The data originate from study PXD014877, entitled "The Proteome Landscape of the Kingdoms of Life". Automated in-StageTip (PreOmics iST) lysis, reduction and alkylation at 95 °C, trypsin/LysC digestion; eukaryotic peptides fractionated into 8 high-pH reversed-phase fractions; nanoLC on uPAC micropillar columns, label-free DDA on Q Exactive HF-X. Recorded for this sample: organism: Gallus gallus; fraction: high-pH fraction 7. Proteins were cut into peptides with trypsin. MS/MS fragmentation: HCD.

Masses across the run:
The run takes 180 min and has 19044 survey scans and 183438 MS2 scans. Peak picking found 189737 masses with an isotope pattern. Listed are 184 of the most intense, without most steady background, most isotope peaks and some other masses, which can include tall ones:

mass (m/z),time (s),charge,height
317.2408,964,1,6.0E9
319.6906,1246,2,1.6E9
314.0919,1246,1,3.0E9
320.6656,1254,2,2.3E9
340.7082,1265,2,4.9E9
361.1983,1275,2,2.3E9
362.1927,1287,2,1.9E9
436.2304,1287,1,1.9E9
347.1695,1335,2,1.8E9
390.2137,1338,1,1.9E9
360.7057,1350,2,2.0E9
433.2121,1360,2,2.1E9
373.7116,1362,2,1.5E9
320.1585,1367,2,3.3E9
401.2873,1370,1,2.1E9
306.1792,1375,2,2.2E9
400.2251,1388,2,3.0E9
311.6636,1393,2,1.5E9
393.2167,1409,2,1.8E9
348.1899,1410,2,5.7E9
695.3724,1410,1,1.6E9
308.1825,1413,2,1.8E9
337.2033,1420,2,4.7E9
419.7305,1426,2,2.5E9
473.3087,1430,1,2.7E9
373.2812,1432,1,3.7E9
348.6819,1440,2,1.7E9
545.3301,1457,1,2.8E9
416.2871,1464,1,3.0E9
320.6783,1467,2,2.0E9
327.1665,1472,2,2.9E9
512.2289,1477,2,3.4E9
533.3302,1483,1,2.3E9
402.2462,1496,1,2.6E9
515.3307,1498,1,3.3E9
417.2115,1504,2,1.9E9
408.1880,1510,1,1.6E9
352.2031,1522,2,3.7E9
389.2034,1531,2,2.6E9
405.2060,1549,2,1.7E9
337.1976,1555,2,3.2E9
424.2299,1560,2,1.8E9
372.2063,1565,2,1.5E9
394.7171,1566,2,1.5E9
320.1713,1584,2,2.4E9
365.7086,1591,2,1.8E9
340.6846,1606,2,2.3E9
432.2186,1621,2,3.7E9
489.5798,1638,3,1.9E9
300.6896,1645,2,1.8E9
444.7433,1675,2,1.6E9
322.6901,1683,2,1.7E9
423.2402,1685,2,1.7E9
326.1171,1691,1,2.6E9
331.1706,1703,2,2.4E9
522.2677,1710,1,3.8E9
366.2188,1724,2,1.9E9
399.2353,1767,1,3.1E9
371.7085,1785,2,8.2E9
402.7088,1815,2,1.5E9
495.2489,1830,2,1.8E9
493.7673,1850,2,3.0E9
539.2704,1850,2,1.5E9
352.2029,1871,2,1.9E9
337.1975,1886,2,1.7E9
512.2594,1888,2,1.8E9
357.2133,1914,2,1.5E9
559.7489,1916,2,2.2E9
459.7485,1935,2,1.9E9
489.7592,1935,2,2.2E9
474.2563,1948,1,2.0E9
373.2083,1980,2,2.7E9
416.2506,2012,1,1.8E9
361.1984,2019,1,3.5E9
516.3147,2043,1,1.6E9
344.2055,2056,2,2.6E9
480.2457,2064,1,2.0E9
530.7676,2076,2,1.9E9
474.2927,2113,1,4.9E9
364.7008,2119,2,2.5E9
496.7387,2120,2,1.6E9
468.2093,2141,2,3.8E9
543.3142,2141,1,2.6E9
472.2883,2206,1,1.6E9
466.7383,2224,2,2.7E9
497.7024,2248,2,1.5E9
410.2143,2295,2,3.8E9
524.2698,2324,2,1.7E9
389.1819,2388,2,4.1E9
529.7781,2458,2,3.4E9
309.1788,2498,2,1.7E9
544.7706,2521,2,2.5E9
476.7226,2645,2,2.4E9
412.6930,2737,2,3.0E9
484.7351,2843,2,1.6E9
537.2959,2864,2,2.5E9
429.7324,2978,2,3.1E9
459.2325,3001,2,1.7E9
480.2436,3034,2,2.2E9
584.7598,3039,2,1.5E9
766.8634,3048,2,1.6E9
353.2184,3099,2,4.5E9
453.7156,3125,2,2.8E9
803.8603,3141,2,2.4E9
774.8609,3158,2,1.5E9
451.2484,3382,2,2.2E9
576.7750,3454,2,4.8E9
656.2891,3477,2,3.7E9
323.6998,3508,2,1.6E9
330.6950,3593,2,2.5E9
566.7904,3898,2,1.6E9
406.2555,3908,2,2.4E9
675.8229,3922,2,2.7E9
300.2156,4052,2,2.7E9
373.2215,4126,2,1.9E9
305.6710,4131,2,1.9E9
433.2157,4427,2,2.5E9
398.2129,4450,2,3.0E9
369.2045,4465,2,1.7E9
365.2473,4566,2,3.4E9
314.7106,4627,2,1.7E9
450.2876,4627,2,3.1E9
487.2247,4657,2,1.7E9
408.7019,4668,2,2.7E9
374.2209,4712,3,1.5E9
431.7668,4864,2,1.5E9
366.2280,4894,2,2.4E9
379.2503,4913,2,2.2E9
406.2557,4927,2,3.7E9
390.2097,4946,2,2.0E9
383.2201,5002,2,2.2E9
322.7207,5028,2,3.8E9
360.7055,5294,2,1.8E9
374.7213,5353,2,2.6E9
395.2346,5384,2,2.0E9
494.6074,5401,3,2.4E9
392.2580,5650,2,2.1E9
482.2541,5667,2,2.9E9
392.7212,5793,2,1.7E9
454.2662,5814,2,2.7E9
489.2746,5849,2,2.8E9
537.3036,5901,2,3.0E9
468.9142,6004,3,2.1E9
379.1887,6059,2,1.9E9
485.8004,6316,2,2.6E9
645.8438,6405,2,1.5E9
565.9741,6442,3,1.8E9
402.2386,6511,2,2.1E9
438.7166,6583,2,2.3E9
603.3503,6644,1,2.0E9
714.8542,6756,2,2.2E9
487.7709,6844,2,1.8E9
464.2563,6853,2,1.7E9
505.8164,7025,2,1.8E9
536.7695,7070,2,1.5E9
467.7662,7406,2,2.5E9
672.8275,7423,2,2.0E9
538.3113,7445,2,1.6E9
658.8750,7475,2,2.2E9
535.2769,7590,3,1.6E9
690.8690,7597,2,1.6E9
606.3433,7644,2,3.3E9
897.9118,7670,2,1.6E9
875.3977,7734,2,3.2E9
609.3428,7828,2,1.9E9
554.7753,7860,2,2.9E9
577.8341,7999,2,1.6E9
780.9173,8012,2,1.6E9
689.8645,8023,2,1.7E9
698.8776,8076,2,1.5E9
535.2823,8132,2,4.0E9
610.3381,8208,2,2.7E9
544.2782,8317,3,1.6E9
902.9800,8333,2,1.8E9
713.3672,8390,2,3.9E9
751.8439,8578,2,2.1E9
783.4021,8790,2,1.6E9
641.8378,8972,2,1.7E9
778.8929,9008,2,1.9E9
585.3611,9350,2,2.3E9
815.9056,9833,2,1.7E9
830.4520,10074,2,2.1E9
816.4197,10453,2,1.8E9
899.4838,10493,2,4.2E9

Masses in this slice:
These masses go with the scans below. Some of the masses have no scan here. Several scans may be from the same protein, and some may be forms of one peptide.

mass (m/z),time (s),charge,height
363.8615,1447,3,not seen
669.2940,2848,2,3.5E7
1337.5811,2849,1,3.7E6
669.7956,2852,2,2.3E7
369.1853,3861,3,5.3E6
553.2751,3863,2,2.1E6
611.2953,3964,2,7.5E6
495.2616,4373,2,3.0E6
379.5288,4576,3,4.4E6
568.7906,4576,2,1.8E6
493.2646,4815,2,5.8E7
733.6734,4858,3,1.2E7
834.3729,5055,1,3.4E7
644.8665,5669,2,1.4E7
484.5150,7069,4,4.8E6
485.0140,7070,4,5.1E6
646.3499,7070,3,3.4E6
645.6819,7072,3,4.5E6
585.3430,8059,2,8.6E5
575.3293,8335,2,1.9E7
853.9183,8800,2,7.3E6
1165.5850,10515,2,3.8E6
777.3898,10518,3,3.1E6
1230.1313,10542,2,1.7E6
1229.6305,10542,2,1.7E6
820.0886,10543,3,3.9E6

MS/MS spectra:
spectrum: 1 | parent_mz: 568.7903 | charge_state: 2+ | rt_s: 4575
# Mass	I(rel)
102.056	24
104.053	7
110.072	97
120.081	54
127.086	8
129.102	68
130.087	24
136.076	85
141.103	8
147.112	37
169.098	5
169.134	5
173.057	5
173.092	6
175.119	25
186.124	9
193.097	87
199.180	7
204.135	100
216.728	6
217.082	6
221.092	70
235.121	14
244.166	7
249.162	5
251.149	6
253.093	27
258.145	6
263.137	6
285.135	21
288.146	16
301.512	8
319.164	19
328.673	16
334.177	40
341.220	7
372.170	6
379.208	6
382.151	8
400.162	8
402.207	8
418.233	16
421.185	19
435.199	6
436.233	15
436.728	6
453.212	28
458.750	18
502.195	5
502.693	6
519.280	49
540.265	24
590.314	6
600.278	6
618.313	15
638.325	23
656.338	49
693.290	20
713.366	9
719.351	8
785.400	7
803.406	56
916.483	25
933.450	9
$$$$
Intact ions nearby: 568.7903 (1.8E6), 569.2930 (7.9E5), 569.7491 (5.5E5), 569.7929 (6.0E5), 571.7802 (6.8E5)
Fragment matches: 110.072: imm. H, 120.081: imm. F, 129.102: y1-H2O, 130.087: y1-NH3, 136.076: imm. Y, 147.112: y1, 173.057: int DG, 186.124: y2-H2O, 193.097: a2, 204.135: y2, 221.092: b2, 285.135: int FH, 319.164: y3, 328.673: y6²⁺, 334.177: b3, 402.207: y7²⁺, 418.233: y4, 453.212: int HTVD, 458.750: y8²⁺, 519.280: y5, 638.325: y6-H2O, 656.338: y6, 719.351: b6, 785.400: y7-H2O, 803.406: y7, 916.483: y8, 933.450: b8
Ranking:
* GYLFHTVDGK (99%)
Protein: M-phase inducer phosphatase (CDC25A, A0A8V1A896)

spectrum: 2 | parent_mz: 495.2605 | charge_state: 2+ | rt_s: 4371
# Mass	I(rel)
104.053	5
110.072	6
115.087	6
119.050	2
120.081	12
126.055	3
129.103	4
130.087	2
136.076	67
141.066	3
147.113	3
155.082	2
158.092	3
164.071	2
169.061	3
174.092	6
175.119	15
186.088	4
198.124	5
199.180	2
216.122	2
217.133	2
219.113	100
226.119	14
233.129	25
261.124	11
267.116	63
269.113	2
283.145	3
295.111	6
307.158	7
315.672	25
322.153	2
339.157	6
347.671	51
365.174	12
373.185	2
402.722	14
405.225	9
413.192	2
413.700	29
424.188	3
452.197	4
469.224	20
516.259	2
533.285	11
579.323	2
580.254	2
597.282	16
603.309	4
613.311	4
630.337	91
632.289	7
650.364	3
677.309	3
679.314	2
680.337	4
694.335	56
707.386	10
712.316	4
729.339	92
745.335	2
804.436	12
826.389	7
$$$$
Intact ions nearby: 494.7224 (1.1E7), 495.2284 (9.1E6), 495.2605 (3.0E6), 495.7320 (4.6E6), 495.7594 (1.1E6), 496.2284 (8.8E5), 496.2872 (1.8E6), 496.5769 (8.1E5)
Fragment matches: 158.092: a2, 169.061: b2-NH3, 175.119: y1, 186.088: b2, 283.145: b3, 322.153: b4-H2O, 402.722: y7²⁺, 579.323: y4, 650.364: y5, 707.386: y6, 804.436: y7
Ranking:
* ANPGAW(+3.99)TLR (35%)
Protein: UDP-glucose ceramide glucosyltransferase-like 1 (UGGT2, A0A8V0XQS7), if the peptide is right

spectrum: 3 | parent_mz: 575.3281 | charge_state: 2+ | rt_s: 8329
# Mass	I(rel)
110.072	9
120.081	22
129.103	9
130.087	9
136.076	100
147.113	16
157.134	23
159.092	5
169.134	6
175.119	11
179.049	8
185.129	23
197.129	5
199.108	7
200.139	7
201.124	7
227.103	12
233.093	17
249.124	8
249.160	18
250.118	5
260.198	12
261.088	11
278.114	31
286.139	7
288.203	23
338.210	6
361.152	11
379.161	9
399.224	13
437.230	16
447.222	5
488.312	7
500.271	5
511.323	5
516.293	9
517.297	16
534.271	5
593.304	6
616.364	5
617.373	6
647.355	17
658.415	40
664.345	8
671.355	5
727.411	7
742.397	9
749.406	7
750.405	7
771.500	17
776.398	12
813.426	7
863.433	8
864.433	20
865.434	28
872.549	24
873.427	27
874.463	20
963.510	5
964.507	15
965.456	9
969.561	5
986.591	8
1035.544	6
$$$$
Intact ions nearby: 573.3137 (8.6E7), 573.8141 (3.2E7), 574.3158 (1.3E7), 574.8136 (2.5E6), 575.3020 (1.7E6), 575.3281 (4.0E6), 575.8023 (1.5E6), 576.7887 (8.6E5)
Fragment matches: 129.103: y1-H2O, 130.087: y1-NH3, 136.076: imm. Y, 147.113: y1, 250.118: a2, 260.198: y2, 261.088: b2-NH3, 278.114: b2, 286.139: int GLD, 361.152: b3-H2O, 379.161: b3, 399.224: int LGLD, 488.312: y4, 658.415: y6, 771.500: y7, 872.549: y8, 969.561: y9-NH3, 986.591: y9
Ranking:
* YNTLGLDIIK (99%)
Protein: UDP-glucose ceramide glucosyltransferase-like 1 (UGGT2, A0A8V0XQS7)

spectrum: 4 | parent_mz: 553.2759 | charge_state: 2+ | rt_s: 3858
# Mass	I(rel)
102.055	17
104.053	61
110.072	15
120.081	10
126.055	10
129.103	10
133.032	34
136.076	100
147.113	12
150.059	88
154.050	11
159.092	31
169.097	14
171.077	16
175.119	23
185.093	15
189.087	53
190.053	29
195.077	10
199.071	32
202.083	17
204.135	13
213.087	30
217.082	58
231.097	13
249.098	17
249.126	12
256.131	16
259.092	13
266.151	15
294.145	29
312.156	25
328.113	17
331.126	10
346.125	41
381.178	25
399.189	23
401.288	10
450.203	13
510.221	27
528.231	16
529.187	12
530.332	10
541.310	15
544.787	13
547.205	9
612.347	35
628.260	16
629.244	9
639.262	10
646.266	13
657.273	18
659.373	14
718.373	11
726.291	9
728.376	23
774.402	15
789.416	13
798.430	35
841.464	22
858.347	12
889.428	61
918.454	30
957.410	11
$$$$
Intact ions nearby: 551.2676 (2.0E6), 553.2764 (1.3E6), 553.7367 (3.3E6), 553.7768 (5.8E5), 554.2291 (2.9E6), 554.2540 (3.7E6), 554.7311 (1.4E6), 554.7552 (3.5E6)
Fragment matches: 110.072: imm. H, 129.103: y1-H2O, 136.076: imm. Y, 147.113: y1, 159.092: imm. W, 204.135: y2, 541.310: y5, 612.347: y6, 798.430: y7
Ranking:
* SGYWASHLGK (98%)
Protein: UDP-glucose ceramide glucosyltransferase-like 1 (UGGT2, A0A8V0XQS7)

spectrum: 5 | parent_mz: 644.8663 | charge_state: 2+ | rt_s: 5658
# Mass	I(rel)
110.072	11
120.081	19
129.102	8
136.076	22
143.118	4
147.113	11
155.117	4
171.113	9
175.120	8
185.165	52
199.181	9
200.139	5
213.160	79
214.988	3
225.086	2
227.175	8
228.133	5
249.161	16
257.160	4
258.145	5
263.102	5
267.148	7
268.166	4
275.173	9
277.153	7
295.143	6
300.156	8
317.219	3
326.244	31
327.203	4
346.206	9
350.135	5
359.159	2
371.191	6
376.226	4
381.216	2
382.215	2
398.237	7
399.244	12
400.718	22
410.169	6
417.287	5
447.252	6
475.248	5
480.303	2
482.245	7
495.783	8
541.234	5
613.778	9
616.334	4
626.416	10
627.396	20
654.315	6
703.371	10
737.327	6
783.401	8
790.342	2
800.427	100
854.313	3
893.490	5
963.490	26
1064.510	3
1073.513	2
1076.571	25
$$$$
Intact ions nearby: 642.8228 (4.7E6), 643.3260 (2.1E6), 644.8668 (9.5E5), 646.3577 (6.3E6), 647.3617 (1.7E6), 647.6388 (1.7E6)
Fragment matches: 129.102: y1-H2O, 136.076: imm. Y, 147.113: y1, 185.165: a2, 200.139: int NL-CO, 213.160: b2, 228.133: int NL, 249.161: int LY-CO, 277.153: int LY, 300.156: y5-NH3²⁺, 326.244: b3, 376.226: int VLY, 400.718: y7²⁺, 482.245: y8²⁺, 541.234: int PSNQN, 616.334: y5, 703.371: y6, 783.401: y7-NH3, 800.427: y7, 963.490: y8, 1076.571: y9
Ranking:
* IVLYPSNQNLK (99%)
Protein: tRNA(His) guanylyltransferase (THG1L, A0A8V0YWL0)

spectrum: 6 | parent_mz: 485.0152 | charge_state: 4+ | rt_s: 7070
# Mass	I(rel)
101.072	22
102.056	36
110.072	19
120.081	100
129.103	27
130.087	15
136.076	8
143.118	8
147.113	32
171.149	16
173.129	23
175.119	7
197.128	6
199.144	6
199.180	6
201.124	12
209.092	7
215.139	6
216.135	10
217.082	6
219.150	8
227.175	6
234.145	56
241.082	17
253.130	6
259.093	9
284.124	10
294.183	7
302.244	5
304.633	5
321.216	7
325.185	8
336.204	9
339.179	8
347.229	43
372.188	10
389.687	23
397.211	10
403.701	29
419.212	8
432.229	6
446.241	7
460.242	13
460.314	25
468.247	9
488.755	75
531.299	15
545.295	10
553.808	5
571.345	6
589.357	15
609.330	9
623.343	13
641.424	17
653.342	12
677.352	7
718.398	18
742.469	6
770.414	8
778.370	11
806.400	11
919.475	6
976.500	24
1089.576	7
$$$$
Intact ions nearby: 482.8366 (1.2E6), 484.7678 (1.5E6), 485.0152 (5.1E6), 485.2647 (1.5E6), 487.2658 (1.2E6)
Fragment matches: 101.072: imm. Q, 102.056: imm. E, 110.072: imm. H, 120.081: imm. F, 129.103: y1-H2O, 130.087: y1-NH3, 147.113: y1, 171.149: a2, 173.129: int LS-CO, 199.144: b2, 199.180: int IL-CO, 201.124: int LS, 216.135: y2-H2O, 227.175: int IL, 234.145: y2, 241.082: int EE-H2O, 259.093: int EE, 336.204: b3, 339.179: b6²⁺, 347.229: y3, 403.701: b7²⁺, 460.242: b8²⁺, 460.314: y4, 488.755: b9²⁺, 545.295: b10²⁺, 571.345: y5-H2O, 589.357: y5, 609.330: b11²⁺, 677.352: b6, 718.398: y6, 806.400: b7, 919.475: b8, 976.500: b9, 1089.576: b10
Ranking:
* VVHGFHELGIQEEILSK isolated at M+2 (99%)
Protein: UDP-glucose ceramide glucosyltransferase-like 1 (UGGT2, A0A8V0XQS7)

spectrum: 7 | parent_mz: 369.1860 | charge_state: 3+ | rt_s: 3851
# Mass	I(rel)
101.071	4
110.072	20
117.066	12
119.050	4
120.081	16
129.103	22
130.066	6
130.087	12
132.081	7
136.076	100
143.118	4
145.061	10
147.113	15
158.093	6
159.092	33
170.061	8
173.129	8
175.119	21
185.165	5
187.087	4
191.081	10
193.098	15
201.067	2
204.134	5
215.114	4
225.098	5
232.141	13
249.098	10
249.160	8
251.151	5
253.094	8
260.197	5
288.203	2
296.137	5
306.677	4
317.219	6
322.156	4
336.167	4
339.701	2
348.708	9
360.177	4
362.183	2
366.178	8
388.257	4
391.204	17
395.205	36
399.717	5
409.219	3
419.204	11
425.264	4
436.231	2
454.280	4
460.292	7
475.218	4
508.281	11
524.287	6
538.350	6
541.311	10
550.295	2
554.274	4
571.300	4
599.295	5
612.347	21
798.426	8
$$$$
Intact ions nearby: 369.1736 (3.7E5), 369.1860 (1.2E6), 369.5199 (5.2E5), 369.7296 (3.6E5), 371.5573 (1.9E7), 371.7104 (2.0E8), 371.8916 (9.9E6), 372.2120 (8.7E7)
Same neutral mass as scan 4, in a different charge state and at about the same time. The peaks in common include scan 4's y1, y2, y5, y6 and y7.
Fragment matches: 110.072: imm. H, 117.066: a2, 129.103: y1-H2O, 130.087: y1-NH3, 136.076: imm. Y, 145.061: b2, 147.113: y1, 159.092: imm. W, 204.134: y2, 225.098: int SH, 251.151: int HL, 296.137: int ASH, 306.677: y6²⁺, 317.219: y3, 391.204: y7-NH3²⁺, 395.205: int SHLG, 399.717: y7²⁺, 409.219: int ASHL, 454.280: y4, 524.287: y5-NH3, 541.311: y5, 612.347: y6, 798.426: y7
Ranking:
* SGYWASHLGK (99%)
Protein: UDP-glucose ceramide glucosyltransferase-like 1 (UGGT2, A0A8V0XQS7)

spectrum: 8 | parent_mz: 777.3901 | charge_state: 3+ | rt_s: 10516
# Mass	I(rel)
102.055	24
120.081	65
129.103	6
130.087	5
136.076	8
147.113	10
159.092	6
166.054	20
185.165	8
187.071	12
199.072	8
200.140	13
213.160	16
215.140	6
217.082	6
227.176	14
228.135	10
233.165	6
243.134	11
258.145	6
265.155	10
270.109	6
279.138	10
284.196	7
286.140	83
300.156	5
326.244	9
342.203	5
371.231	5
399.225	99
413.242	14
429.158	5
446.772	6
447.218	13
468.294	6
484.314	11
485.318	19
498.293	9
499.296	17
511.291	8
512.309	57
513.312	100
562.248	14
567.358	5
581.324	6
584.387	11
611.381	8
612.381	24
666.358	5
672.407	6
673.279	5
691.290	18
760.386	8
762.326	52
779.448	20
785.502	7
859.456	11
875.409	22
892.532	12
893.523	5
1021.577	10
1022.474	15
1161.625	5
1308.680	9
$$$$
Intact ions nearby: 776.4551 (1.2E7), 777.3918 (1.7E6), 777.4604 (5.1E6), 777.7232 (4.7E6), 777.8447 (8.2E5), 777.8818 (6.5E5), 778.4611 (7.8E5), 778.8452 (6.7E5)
Fragment matches: 102.055: imm. E, 120.081: imm. F, 129.103: y1-H2O, 130.087: y1-NH3, 147.113: y1, 159.092: imm. W, 258.145: y2-H2O, 447.218: y4, 562.248: y5, 666.358: b6, 673.279: y6-H2O, 691.290: y6, 762.326: y7, 779.448: b7, 875.409: y8, 892.532: b8, 1021.577: b9, 1022.474: y9, 1161.625: b11-H2O, 1308.680: b12
Ranking:
* WPATPLLLEASEFIAEDGNEK (99%)
Protein: UDP-glucose ceramide glucosyltransferase-like 1 (UGGT2, A0A8V0XQS7)

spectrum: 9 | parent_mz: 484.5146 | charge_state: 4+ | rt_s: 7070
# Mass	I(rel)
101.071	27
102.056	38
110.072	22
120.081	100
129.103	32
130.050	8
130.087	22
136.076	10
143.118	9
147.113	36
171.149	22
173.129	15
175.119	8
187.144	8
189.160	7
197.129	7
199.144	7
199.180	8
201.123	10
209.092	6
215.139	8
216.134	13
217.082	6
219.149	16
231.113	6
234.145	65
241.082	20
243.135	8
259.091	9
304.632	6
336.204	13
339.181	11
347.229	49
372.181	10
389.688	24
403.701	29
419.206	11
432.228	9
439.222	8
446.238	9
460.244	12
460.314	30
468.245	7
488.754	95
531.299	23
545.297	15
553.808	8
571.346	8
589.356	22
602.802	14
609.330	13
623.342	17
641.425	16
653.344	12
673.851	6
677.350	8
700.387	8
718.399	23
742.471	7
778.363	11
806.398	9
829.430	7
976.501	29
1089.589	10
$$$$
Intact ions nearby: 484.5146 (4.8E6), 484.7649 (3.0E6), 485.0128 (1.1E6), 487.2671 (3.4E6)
Fragment matches: 101.071: imm. Q, 102.056: imm. E, 110.072: imm. H, 120.081: imm. F, 129.103: y1-H2O, 130.087: y1-NH3, 147.113: y1, 171.149: a2, 173.129: int LS-CO, 199.144: b2, 201.123: int LS, 215.139: int EL-CO, 216.134: y2-H2O, 234.145: y2, 241.082: int EE-H2O, 243.135: int EL, 259.091: int EE, 336.204: b3, 339.181: b6²⁺, 347.229: y3, 403.701: b7²⁺, 460.244: b8²⁺, 460.314: y4, 488.754: b9²⁺, 545.297: b10²⁺, 571.346: y5-H2O, 589.356: y5, 609.330: b11²⁺, 673.851: b12²⁺, 677.350: b6, 700.387: y6-H2O, 718.399: y6, 806.398: b7, 829.430: y7-NH3, 976.501: b9, 1089.589: b10
Ranking:
* VVHGFHELGIQEEILSK (99%)
Protein: UDP-glucose ceramide glucosyltransferase-like 1 (UGGT2, A0A8V0XQS7)

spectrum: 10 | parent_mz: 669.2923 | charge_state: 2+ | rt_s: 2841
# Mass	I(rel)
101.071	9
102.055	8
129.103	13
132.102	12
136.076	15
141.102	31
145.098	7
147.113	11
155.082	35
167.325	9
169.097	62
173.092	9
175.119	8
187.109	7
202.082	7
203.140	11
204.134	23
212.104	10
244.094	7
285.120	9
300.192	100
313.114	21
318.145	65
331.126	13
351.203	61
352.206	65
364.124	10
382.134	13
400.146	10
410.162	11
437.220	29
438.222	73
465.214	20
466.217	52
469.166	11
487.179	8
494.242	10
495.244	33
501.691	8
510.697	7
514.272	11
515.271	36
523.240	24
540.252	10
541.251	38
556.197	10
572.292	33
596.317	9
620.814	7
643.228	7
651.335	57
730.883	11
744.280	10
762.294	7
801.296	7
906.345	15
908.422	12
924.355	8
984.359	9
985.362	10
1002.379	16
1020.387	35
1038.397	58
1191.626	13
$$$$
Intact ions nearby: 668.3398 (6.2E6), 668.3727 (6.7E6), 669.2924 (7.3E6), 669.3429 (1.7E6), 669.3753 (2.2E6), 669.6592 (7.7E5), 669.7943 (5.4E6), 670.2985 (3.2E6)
Fragment matches: 102.055: a1, 132.102: y1, 202.082: int GGS, 203.140: y2, 244.094: b3, 300.192: y3, 313.114: b4-H2O, 331.126: b4, 400.146: b5-H2O, 487.179: b6-H2O, 762.294: b9-H2O, 906.345: b11-H2O, 924.355: b11, 1020.387: b12-H2O, 1038.397: b12
Ranking:
* EGGSSSSSTGSNPAI (90%)
Protein: MHC class I antigen (BFz-03, Q5W9C0)

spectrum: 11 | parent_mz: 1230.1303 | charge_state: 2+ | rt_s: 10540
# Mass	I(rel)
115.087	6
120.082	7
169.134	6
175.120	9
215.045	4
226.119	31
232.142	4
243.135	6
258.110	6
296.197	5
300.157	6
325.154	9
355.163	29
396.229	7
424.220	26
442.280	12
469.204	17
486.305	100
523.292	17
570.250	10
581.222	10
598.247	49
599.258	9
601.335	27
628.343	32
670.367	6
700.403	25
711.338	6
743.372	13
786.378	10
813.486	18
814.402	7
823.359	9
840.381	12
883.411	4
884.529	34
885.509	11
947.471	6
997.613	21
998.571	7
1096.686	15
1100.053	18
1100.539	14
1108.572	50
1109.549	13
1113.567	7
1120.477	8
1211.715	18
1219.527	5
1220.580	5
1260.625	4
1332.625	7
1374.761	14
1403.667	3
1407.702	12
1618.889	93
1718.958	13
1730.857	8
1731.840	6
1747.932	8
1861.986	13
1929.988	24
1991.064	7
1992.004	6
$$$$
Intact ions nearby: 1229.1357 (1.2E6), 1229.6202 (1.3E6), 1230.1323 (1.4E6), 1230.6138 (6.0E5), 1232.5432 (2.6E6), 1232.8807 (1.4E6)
Fragment matches: 120.082: imm. F, 175.120: y1, 226.119: int PQ, 243.135: b2, 258.110: int QE, 355.163: int EPQ, 469.204: int PQEN, 486.305: y4, 598.247: int PQENE, 601.335: y5, 700.403: y6, 711.338: b6, 813.486: y7, 823.359: b7-NH3, 840.381: b7, 884.529: y8, 997.613: y9, 1096.686: y10, 1100.053: y19-NH3²⁺, 1108.572: y19²⁺, 1211.715: y11, 1374.761: y12, 1618.889: y14, 1747.932: y15, 1861.986: y16
Ranking:
* IEPQENEPFYDVIAIVDPLTR isolated at M+1 (99%)
Protein: UDP-glucose ceramide glucosyltransferase-like 1 (UGGT2, A0A8V0XQS7)

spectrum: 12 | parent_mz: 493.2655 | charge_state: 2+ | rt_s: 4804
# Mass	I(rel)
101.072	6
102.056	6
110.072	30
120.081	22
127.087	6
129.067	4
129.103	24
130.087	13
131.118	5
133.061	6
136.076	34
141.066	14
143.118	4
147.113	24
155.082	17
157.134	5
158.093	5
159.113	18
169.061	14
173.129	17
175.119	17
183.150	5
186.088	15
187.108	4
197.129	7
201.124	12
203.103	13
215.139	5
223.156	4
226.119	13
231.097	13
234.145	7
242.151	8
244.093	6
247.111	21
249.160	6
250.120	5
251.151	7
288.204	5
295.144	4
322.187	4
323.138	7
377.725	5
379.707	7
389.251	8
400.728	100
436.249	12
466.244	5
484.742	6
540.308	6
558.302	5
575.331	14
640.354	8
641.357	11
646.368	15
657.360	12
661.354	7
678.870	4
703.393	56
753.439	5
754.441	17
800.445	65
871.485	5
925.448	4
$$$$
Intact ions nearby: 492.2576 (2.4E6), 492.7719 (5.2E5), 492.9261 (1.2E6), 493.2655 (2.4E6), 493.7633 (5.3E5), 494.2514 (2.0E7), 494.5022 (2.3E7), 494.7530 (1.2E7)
Fragment matches: 158.093: a2, 169.061: b2-NH3, 175.119: y1, 186.088: b2, 226.119: int PGA, 288.204: y2, 323.138: b4-NH3, 389.251: y3, 400.728: y7²⁺, 558.302: y4-NH3, 575.331: y4, 646.368: y5, 703.393: y6, 800.445: y7
Ranking:
* ANPGAWTLR (99%)
Protein: UDP-glucose ceramide glucosyltransferase-like 1 (UGGT2, A0A8V0XQS7)

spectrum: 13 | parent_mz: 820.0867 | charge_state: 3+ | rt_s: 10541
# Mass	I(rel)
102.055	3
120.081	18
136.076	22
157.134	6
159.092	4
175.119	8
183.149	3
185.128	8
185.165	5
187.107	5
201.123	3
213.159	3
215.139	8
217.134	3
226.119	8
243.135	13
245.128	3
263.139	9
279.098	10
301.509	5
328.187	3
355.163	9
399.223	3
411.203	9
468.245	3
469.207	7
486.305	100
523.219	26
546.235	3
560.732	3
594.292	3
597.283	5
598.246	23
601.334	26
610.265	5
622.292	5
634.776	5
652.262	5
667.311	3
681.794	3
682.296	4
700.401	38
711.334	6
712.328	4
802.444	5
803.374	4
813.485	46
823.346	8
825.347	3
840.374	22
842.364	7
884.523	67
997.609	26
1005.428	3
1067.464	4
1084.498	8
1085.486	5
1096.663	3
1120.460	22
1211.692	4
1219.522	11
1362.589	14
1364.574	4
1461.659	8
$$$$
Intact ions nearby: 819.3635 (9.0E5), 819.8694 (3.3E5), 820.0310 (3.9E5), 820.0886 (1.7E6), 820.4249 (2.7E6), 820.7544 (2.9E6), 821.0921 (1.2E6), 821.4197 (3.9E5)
Fragment matches: 102.055: imm. E, 120.081: imm. F, 136.076: imm. Y, 157.134: int IA-CO, 175.119: y1, 185.128: int IA, 185.165: int VI-CO, 213.159: int VI, 215.139: a2, 217.134: int PF-CO, 226.119: int PQ, 243.135: b2, 245.128: int PF, 279.098: int YD, 328.187: int DVI, 355.163: int EPQ, 399.223: int DVIA, 468.245: b4, 469.207: int PQEN, 486.305: y4, 523.219: int PFYD, 597.283: b5, 598.246: int PQENE, 601.334: y5, 622.292: int PFYDV, 700.401: y6, 711.334: b6, 813.485: y7, 823.346: b7-NH3, 840.374: b7, 884.523: y8, 997.609: y9, 1067.464: b9-NH3, 1084.498: b9, 1211.692: y11, 1362.589: b11, 1461.659: b12
Ranking:
* IEPQENEPFYDVIAIVDPLTR (99%)
Protein: UDP-glucose ceramide glucosyltransferase-like 1 (UGGT2, A0A8V0XQS7)

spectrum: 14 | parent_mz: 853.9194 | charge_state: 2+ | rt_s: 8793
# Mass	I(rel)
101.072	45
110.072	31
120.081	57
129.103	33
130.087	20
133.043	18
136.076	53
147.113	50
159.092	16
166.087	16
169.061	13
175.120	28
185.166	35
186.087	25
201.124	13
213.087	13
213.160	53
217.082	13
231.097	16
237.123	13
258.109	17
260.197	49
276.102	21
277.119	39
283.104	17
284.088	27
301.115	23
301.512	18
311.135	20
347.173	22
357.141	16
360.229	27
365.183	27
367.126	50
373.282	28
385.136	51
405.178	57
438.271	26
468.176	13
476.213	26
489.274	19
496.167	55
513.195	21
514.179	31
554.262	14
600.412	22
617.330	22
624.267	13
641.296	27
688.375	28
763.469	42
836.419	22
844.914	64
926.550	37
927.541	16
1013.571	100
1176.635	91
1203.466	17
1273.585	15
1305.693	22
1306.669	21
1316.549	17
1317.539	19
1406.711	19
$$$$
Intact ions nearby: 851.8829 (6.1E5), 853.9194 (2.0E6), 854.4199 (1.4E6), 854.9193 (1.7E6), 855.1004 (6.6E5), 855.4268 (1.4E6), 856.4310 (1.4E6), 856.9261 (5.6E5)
Fragment matches: 101.072: a1, 129.103: y1-H2O, 130.087: y1-NH3, 136.076: imm. Y, 147.113: y1, 169.061: b2-NH3, 186.087: b2, 213.087: int TE-H2O, 217.082: int DT, 231.097: int TE, 260.197: y2, 283.104: b3-H2O, 284.088: b3-NH3, 301.115: b3, 373.282: y3, 385.136: b4-NH3, 513.195: b5-H2O, 514.179: b5-NH3, 554.262: int YYNL, 600.412: y5, 763.469: y6, 844.914: parent-H2O²⁺, 926.550: y7, 1013.571: y8, 1176.635: y9, 1203.466: b10-H2O, 1305.693: y10, 1316.549: b11-H2O, 1317.539: b11-NH3, 1406.711: y11
Ranking:
* QGDTEYSYYNLILK (99%)
Protein: UDP-glucose ceramide glucosyltransferase-like 1 (UGGT2, A0A8V0XQS7)

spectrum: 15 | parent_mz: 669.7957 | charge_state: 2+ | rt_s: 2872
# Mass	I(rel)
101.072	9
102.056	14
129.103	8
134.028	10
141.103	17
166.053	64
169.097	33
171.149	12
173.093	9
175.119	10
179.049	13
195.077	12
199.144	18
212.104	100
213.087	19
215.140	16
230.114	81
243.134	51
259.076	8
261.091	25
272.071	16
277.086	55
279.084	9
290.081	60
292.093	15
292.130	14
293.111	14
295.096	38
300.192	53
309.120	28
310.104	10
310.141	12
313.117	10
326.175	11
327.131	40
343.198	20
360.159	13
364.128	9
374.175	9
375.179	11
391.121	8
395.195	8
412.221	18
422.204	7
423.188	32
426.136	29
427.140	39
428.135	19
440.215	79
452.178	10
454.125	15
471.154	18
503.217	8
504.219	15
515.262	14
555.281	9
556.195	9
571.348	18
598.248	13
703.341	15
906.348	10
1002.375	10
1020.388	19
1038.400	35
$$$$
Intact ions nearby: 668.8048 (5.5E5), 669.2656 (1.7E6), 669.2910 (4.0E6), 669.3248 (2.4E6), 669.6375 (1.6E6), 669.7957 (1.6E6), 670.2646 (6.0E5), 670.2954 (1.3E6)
Fragment matches: 102.056: a1, 300.192: y3, 313.117: b4-H2O, 906.348: b11-H2O, 1020.388: b12-H2O, 1038.400: b12
Ranking:
* EGGSSSSSTGSNPAI isolated at M+1 (60%)
Protein: MHC class I antigen (BFz-03, Q5W9C0), if the peptide is right

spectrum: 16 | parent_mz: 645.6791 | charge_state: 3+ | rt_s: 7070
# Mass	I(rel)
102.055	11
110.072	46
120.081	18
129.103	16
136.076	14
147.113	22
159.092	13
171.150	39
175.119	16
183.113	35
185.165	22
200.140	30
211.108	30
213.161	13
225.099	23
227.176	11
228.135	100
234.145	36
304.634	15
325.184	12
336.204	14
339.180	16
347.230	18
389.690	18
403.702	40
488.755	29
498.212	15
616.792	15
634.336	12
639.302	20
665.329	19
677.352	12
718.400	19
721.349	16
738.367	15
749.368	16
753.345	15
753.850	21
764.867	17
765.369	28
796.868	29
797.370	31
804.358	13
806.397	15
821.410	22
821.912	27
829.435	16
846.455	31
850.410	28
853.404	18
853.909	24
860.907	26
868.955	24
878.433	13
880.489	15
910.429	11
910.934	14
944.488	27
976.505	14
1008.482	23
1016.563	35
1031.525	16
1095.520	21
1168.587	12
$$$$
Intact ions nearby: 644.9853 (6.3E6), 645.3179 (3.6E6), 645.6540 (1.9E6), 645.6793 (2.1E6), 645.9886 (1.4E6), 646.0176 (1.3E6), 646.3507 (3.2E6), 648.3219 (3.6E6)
Same neutral mass as scan 9, in a different charge state and at about the same time. Shared peaks include that scan's b7, b7²⁺, b9, b9²⁺, y1, y2, y3 and y6.
Fragment matches: 102.055: imm. E, 110.072: imm. H, 120.081: imm. F, 129.103: y1-H2O, 147.113: y1, 171.150: a2, 234.145: y2, 336.204: b3, 339.180: b6²⁺, 347.230: y3, 403.702: b7²⁺, 488.755: b9²⁺, 665.329: b12-NH3²⁺, 677.352: b6, 718.400: y6, 738.367: b13²⁺, 806.397: b7, 829.435: y7-NH3, 846.455: y7, 868.955: y15²⁺, 976.505: b9, 1016.563: y9
Ranking:
* VVHGFHELGIQEEILSK (90%)
Protein: UDP-glucose ceramide glucosyltransferase-like 1 (UGGT2, A0A8V0XQS7)

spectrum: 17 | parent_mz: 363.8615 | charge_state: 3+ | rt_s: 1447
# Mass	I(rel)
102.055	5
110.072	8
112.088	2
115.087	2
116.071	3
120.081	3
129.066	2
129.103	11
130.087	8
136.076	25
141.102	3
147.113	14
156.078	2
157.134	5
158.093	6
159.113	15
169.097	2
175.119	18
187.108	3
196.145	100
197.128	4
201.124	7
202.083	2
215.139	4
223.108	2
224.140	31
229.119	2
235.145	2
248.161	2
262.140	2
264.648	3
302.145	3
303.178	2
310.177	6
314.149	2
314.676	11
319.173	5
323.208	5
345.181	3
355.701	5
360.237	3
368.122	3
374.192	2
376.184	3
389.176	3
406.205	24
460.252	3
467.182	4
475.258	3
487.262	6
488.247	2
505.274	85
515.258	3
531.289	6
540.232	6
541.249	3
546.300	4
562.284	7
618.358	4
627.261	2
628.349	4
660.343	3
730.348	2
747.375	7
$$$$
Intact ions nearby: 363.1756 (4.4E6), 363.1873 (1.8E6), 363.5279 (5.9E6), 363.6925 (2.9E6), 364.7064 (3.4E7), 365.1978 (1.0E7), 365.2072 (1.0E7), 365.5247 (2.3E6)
Fragment matches: 112.088: imm. R-NH3, 158.093: y1-NH3, 175.119: y1, 197.128: b2-H2O, 215.139: b2, 355.701: y7-H2O²⁺, 475.258: b4, 546.300: b5, 660.343: b6, 730.348: b7-NH3, 747.375: b7
Ranking:
* TIM(+15.99)LANSAPR (40%)
* VSELGGVGASGR isolated at M+1 (10%)
Protein: L-ascorbate oxidase-like (VitviT2T_010602, A0ABY9C9V8, Vitis vinifera), if the peptide is right

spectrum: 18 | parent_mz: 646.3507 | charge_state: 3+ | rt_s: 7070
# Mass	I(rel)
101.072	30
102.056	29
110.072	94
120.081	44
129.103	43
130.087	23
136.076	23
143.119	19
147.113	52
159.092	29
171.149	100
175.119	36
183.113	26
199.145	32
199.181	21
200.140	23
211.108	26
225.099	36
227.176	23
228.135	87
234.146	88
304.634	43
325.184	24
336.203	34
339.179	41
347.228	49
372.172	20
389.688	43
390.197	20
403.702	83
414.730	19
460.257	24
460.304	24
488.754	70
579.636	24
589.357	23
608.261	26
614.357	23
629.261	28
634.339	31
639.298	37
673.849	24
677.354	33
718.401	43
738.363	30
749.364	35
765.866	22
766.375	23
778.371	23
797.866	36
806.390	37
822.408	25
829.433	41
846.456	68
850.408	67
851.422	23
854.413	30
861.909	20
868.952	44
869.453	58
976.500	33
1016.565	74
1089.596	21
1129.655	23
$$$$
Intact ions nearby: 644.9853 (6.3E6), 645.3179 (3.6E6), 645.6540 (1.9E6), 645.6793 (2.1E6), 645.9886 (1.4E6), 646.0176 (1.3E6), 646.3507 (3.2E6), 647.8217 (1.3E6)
Fragment matches: 101.072: imm. Q, 102.056: imm. E, 110.072: imm. H, 120.081: imm. F, 129.103: y1-H2O, 130.087: y1-NH3, 147.113: y1, 171.149: a2, 199.145: b2, 199.181: int IL-CO, 227.176: int IL, 234.146: y2, 336.203: b3, 339.179: b6²⁺, 347.228: y3, 403.702: b7²⁺, 414.730: y7-H2O²⁺, 488.754: b9²⁺, 579.636: y15³⁺, 589.357: y5, 673.849: b12²⁺, 677.354: b6, 718.401: y6, 738.363: b13²⁺, 806.390: b7, 829.433: y7-NH3, 846.456: y7, 868.952: y15²⁺, 869.453: y15²⁺ M+1, 976.500: b9, 1016.565: y9, 1089.596: b10, 1129.655: y10
Ranking:
* VVHGFHELGIQEEILSK isolated at M+2 (99%)
Protein: UDP-glucose ceramide glucosyltransferase-like 1 (UGGT2, A0A8V0XQS7)

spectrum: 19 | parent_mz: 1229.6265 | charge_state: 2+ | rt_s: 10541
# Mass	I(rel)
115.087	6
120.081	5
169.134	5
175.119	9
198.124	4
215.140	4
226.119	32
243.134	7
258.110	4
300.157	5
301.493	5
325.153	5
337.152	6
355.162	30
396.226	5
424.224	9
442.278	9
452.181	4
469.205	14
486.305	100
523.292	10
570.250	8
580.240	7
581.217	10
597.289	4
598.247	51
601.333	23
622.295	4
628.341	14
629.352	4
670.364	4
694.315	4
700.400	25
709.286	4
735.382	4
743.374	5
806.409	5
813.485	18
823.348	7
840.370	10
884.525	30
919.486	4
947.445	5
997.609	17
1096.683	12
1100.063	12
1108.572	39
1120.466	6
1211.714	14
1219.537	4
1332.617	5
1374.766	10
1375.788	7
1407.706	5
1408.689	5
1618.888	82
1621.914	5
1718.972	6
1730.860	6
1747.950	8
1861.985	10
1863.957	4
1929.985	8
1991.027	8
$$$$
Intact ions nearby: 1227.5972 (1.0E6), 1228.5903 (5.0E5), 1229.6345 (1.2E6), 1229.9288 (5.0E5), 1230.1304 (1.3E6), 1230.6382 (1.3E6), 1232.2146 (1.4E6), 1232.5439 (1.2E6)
Same neutral mass as scan 13, in a different charge state and at about the same time. The peaks in common include that scan's y1, y4, y5, y6, y7, y8, y9 and y11.
Fragment matches: 120.081: imm. F, 175.119: y1, 198.124: int PQ-CO, 215.140: a2, 226.119: int PQ, 243.134: b2, 258.110: int QE, 337.152: int EPQ-H2O, 355.162: int EPQ, 469.205: int PQEN, 486.305: y4, 597.289: b5, 598.247: int PQENE, 601.333: y5, 694.315: b6-NH3, 700.400: y6, 813.485: y7, 823.348: b7-NH3, 840.370: b7, 884.525: y8, 997.609: y9, 1096.683: y10, 1100.063: y19-NH3²⁺, 1108.572: y19²⁺, 1211.714: y11, 1374.766: y12, 1618.888: y14, 1747.950: y15, 1861.985: y16, 1991.027: y17
Ranking:
* IEPQENEPFYDVIAIVDPLTR (99%)
Protein: UDP-glucose ceramide glucosyltransferase-like 1 (UGGT2, A0A8V0XQS7)

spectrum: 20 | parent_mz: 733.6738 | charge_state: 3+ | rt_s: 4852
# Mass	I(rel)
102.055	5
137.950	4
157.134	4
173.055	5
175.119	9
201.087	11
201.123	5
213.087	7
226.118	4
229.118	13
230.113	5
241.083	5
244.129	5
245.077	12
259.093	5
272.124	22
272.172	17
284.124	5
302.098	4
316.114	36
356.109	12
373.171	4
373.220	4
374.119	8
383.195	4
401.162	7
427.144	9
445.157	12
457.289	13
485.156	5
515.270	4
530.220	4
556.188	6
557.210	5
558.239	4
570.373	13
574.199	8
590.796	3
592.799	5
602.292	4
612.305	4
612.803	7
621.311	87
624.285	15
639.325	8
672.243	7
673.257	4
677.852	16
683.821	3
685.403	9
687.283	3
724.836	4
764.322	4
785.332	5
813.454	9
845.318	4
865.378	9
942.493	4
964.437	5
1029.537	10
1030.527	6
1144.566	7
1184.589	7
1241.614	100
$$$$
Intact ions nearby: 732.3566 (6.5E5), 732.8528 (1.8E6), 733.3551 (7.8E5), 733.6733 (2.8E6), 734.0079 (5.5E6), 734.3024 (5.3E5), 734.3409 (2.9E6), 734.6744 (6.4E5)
Fragment matches: 102.055: imm. E, 173.055: b2, 175.119: y1, 244.129: a3, 272.124: b3, 272.172: y2, 373.171: a4, 401.162: b4, 845.318: b8
Ranking:
* GDVEEDEAIPDNEQDIRPR isolated at M+2 (65%)
Protein: Transportin-1 (tnpo1, A0A8N7TD97, Danio rerio), if the peptide is right

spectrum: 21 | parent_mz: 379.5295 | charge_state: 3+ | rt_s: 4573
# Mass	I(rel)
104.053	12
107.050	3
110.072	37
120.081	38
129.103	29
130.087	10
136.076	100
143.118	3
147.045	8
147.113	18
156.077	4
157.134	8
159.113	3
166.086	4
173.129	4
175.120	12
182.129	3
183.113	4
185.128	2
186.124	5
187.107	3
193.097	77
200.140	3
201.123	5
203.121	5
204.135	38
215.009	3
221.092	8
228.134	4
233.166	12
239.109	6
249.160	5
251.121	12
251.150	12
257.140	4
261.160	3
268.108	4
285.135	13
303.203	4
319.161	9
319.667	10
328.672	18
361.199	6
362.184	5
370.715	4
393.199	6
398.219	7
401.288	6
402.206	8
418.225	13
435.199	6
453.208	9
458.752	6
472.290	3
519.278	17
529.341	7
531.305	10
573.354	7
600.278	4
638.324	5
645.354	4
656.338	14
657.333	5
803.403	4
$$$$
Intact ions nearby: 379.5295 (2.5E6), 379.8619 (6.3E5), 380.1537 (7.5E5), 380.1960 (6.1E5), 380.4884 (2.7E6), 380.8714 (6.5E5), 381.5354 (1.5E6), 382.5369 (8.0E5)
Same neutral mass as scan 1, at another charge and at about the same time. Shared peaks include scan 1's y3, y4, y5, y6, y6²⁺, y7, y7²⁺ and y8²⁺.
Fragment matches: 110.072: imm. H, 120.081: imm. F, 129.103: y1-H2O, 130.087: y1-NH3, 136.076: imm. Y, 147.113: y1, 173.129: int TV-CO, 183.113: int TV-H2O, 186.124: y2-H2O, 187.107: y2-NH3, 193.097: a2, 201.123: int TV, 204.135: y2, 221.092: b2, 233.166: int LF-CO, 257.140: int FH-CO, 261.160: int LF, 285.135: int FH, 319.161: y3, 319.667: y6-H2O²⁺, 328.672: y6²⁺, 393.199: y7-H2O²⁺, 398.219: int LFH, 402.206: y7²⁺, 418.225: y4, 453.208: int HTVD, 458.752: y8²⁺, 519.278: y5, 638.324: y6-H2O, 656.338: y6, 803.403: y7
Ranking:
* GYLFHTVDGK (99%)
Protein: M-phase inducer phosphatase (CDC25A, A0A8V1A896)

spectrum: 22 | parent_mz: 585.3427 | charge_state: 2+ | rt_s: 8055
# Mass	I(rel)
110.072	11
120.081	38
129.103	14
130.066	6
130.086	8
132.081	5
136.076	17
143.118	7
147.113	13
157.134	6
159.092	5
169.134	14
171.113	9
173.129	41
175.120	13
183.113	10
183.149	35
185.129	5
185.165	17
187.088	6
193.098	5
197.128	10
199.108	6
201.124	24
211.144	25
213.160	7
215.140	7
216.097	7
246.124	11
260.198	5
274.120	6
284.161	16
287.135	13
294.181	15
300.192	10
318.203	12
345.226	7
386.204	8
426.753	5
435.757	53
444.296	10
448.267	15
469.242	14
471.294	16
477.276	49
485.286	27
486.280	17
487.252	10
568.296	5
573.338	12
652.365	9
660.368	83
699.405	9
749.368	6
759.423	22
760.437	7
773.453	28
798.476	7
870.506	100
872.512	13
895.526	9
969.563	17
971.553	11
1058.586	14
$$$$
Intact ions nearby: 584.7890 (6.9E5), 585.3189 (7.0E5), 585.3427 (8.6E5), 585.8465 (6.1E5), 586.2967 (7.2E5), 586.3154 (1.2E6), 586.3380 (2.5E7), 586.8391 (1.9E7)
Fragment matches: 120.081: imm. F, 129.103: y1-H2O, 130.086: y1-NH3, 147.113: y1, 159.092: imm. W, 171.113: a2, 199.108: b2, 260.198: y2, 486.280: y7²⁺, 573.338: b5, 872.512: y6, 971.553: y7
Ranking:
* TPVKFW(+3.99)FLK (25%)
* SIPLVTSSLPR (5%)
Protein: UDP-glucose ceramide glucosyltransferase-like 1 (UGGT2, A0A8V0XQS7), if the peptide is right

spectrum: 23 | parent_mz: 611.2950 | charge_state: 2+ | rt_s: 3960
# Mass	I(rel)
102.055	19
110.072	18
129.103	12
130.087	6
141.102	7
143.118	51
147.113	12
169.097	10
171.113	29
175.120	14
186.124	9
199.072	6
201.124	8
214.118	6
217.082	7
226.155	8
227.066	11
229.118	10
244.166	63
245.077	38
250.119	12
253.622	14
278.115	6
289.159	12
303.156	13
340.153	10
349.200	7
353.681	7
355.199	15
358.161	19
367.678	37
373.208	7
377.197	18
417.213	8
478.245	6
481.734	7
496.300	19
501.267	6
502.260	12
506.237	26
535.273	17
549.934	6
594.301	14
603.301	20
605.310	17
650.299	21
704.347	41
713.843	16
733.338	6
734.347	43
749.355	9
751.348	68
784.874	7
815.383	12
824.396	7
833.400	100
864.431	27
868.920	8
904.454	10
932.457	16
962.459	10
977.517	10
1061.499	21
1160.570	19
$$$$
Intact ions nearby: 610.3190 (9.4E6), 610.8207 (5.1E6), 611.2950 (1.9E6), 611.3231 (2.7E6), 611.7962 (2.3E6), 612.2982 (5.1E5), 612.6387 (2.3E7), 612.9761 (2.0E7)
Fragment matches: 102.055: a1, 129.103: y1-H2O, 130.087: y1-NH3, 147.113: y1, 217.082: a2, 227.066: b2-H2O, 245.077: b2, 340.153: b3-H2O, 358.161: b3, 535.273: y5, 650.299: y6, 733.338: y7-H2O, 751.348: y7, 864.431: y8, 977.517: y9
Ranking:
* EDLLTDGTTEK (99%)
Protein: UDP-glucose ceramide glucosyltransferase-like 1 (UGGT2, A0A8V0XQS7)

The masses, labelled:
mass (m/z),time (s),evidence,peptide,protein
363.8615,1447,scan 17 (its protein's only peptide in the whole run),TIM(+15.99)LANSAPR (only a guess),"L-ascorbate oxidase-like (A0ABY9C9V8), if the peptide is right (rests on one peptide)"
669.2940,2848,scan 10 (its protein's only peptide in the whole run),EGGSSSSSTGSNPAI,BFz-03 (rests on one peptide)
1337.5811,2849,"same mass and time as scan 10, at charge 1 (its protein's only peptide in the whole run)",EGGSSSSSTGSNPAI,BFz-03 (rests on one peptide)
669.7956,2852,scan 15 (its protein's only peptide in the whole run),EGGSSSSSTGSNPAI isolated at M+1 (uncertain),"BFz-03, if the peptide is right (rests on one peptide)"
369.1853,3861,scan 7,SGYWASHLGK,UGGT2
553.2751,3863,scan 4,SGYWASHLGK,UGGT2
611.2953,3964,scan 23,EDLLTDGTTEK,UGGT2
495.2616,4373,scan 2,ANPGAW(+3.99)TLR (only a guess),"UGGT2, if the peptide is right"
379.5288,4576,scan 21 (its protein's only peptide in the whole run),GYLFHTVDGK,CDC25A (rests on one peptide)
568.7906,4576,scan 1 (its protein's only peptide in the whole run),GYLFHTVDGK,CDC25A (rests on one peptide)
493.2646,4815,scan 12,ANPGAWTLR,UGGT2
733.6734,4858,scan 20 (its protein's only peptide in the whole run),GDVEEDEAIPDNEQDIRPR isolated at M+2 (uncertain),"tnpo1, if the peptide is right (rests on one peptide)"
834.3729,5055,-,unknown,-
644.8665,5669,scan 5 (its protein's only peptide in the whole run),IVLYPSNQNLK,THG1L (rests on one peptide)
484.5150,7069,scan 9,VVHGFHELGIQEEILSK,UGGT2
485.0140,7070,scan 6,VVHGFHELGIQEEILSK isolated at M+2,UGGT2
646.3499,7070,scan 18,VVHGFHELGIQEEILSK isolated at M+2,UGGT2
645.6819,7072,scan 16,VVHGFHELGIQEEILSK,UGGT2
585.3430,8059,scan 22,TPVKFW(+3.99)FLK (only a guess),"UGGT2, if the peptide is right"
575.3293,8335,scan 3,YNTLGLDIIK,UGGT2
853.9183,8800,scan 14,QGDTEYSYYNLILK,UGGT2
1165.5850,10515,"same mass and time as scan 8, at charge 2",WPATPLLLEASEFIAEDGNEK,UGGT2
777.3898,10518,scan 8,WPATPLLLEASEFIAEDGNEK,UGGT2
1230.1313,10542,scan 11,IEPQENEPFYDVIAIVDPLTR isolated at M+1,UGGT2
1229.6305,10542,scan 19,IEPQENEPFYDVIAIVDPLTR,UGGT2
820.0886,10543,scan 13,IEPQENEPFYDVIAIVDPLTR,UGGT2

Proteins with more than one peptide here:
- Scans 3, 4, 6, 7, 8, 9, 11, 12, 13, 14, 16, 18, 19 and 23: 8 peptides of UDP-glucose ceramide glucosyltransferase-like 1 (UGGT2, A0A8V0XQS7). These scans cover residues 84-104, 120-133, 449-465, 887-896, 999-1019, 1179-1187, 1239-1249 and 1417-1426 of its 1564 residues. Scans 2 and 22 may belong here too.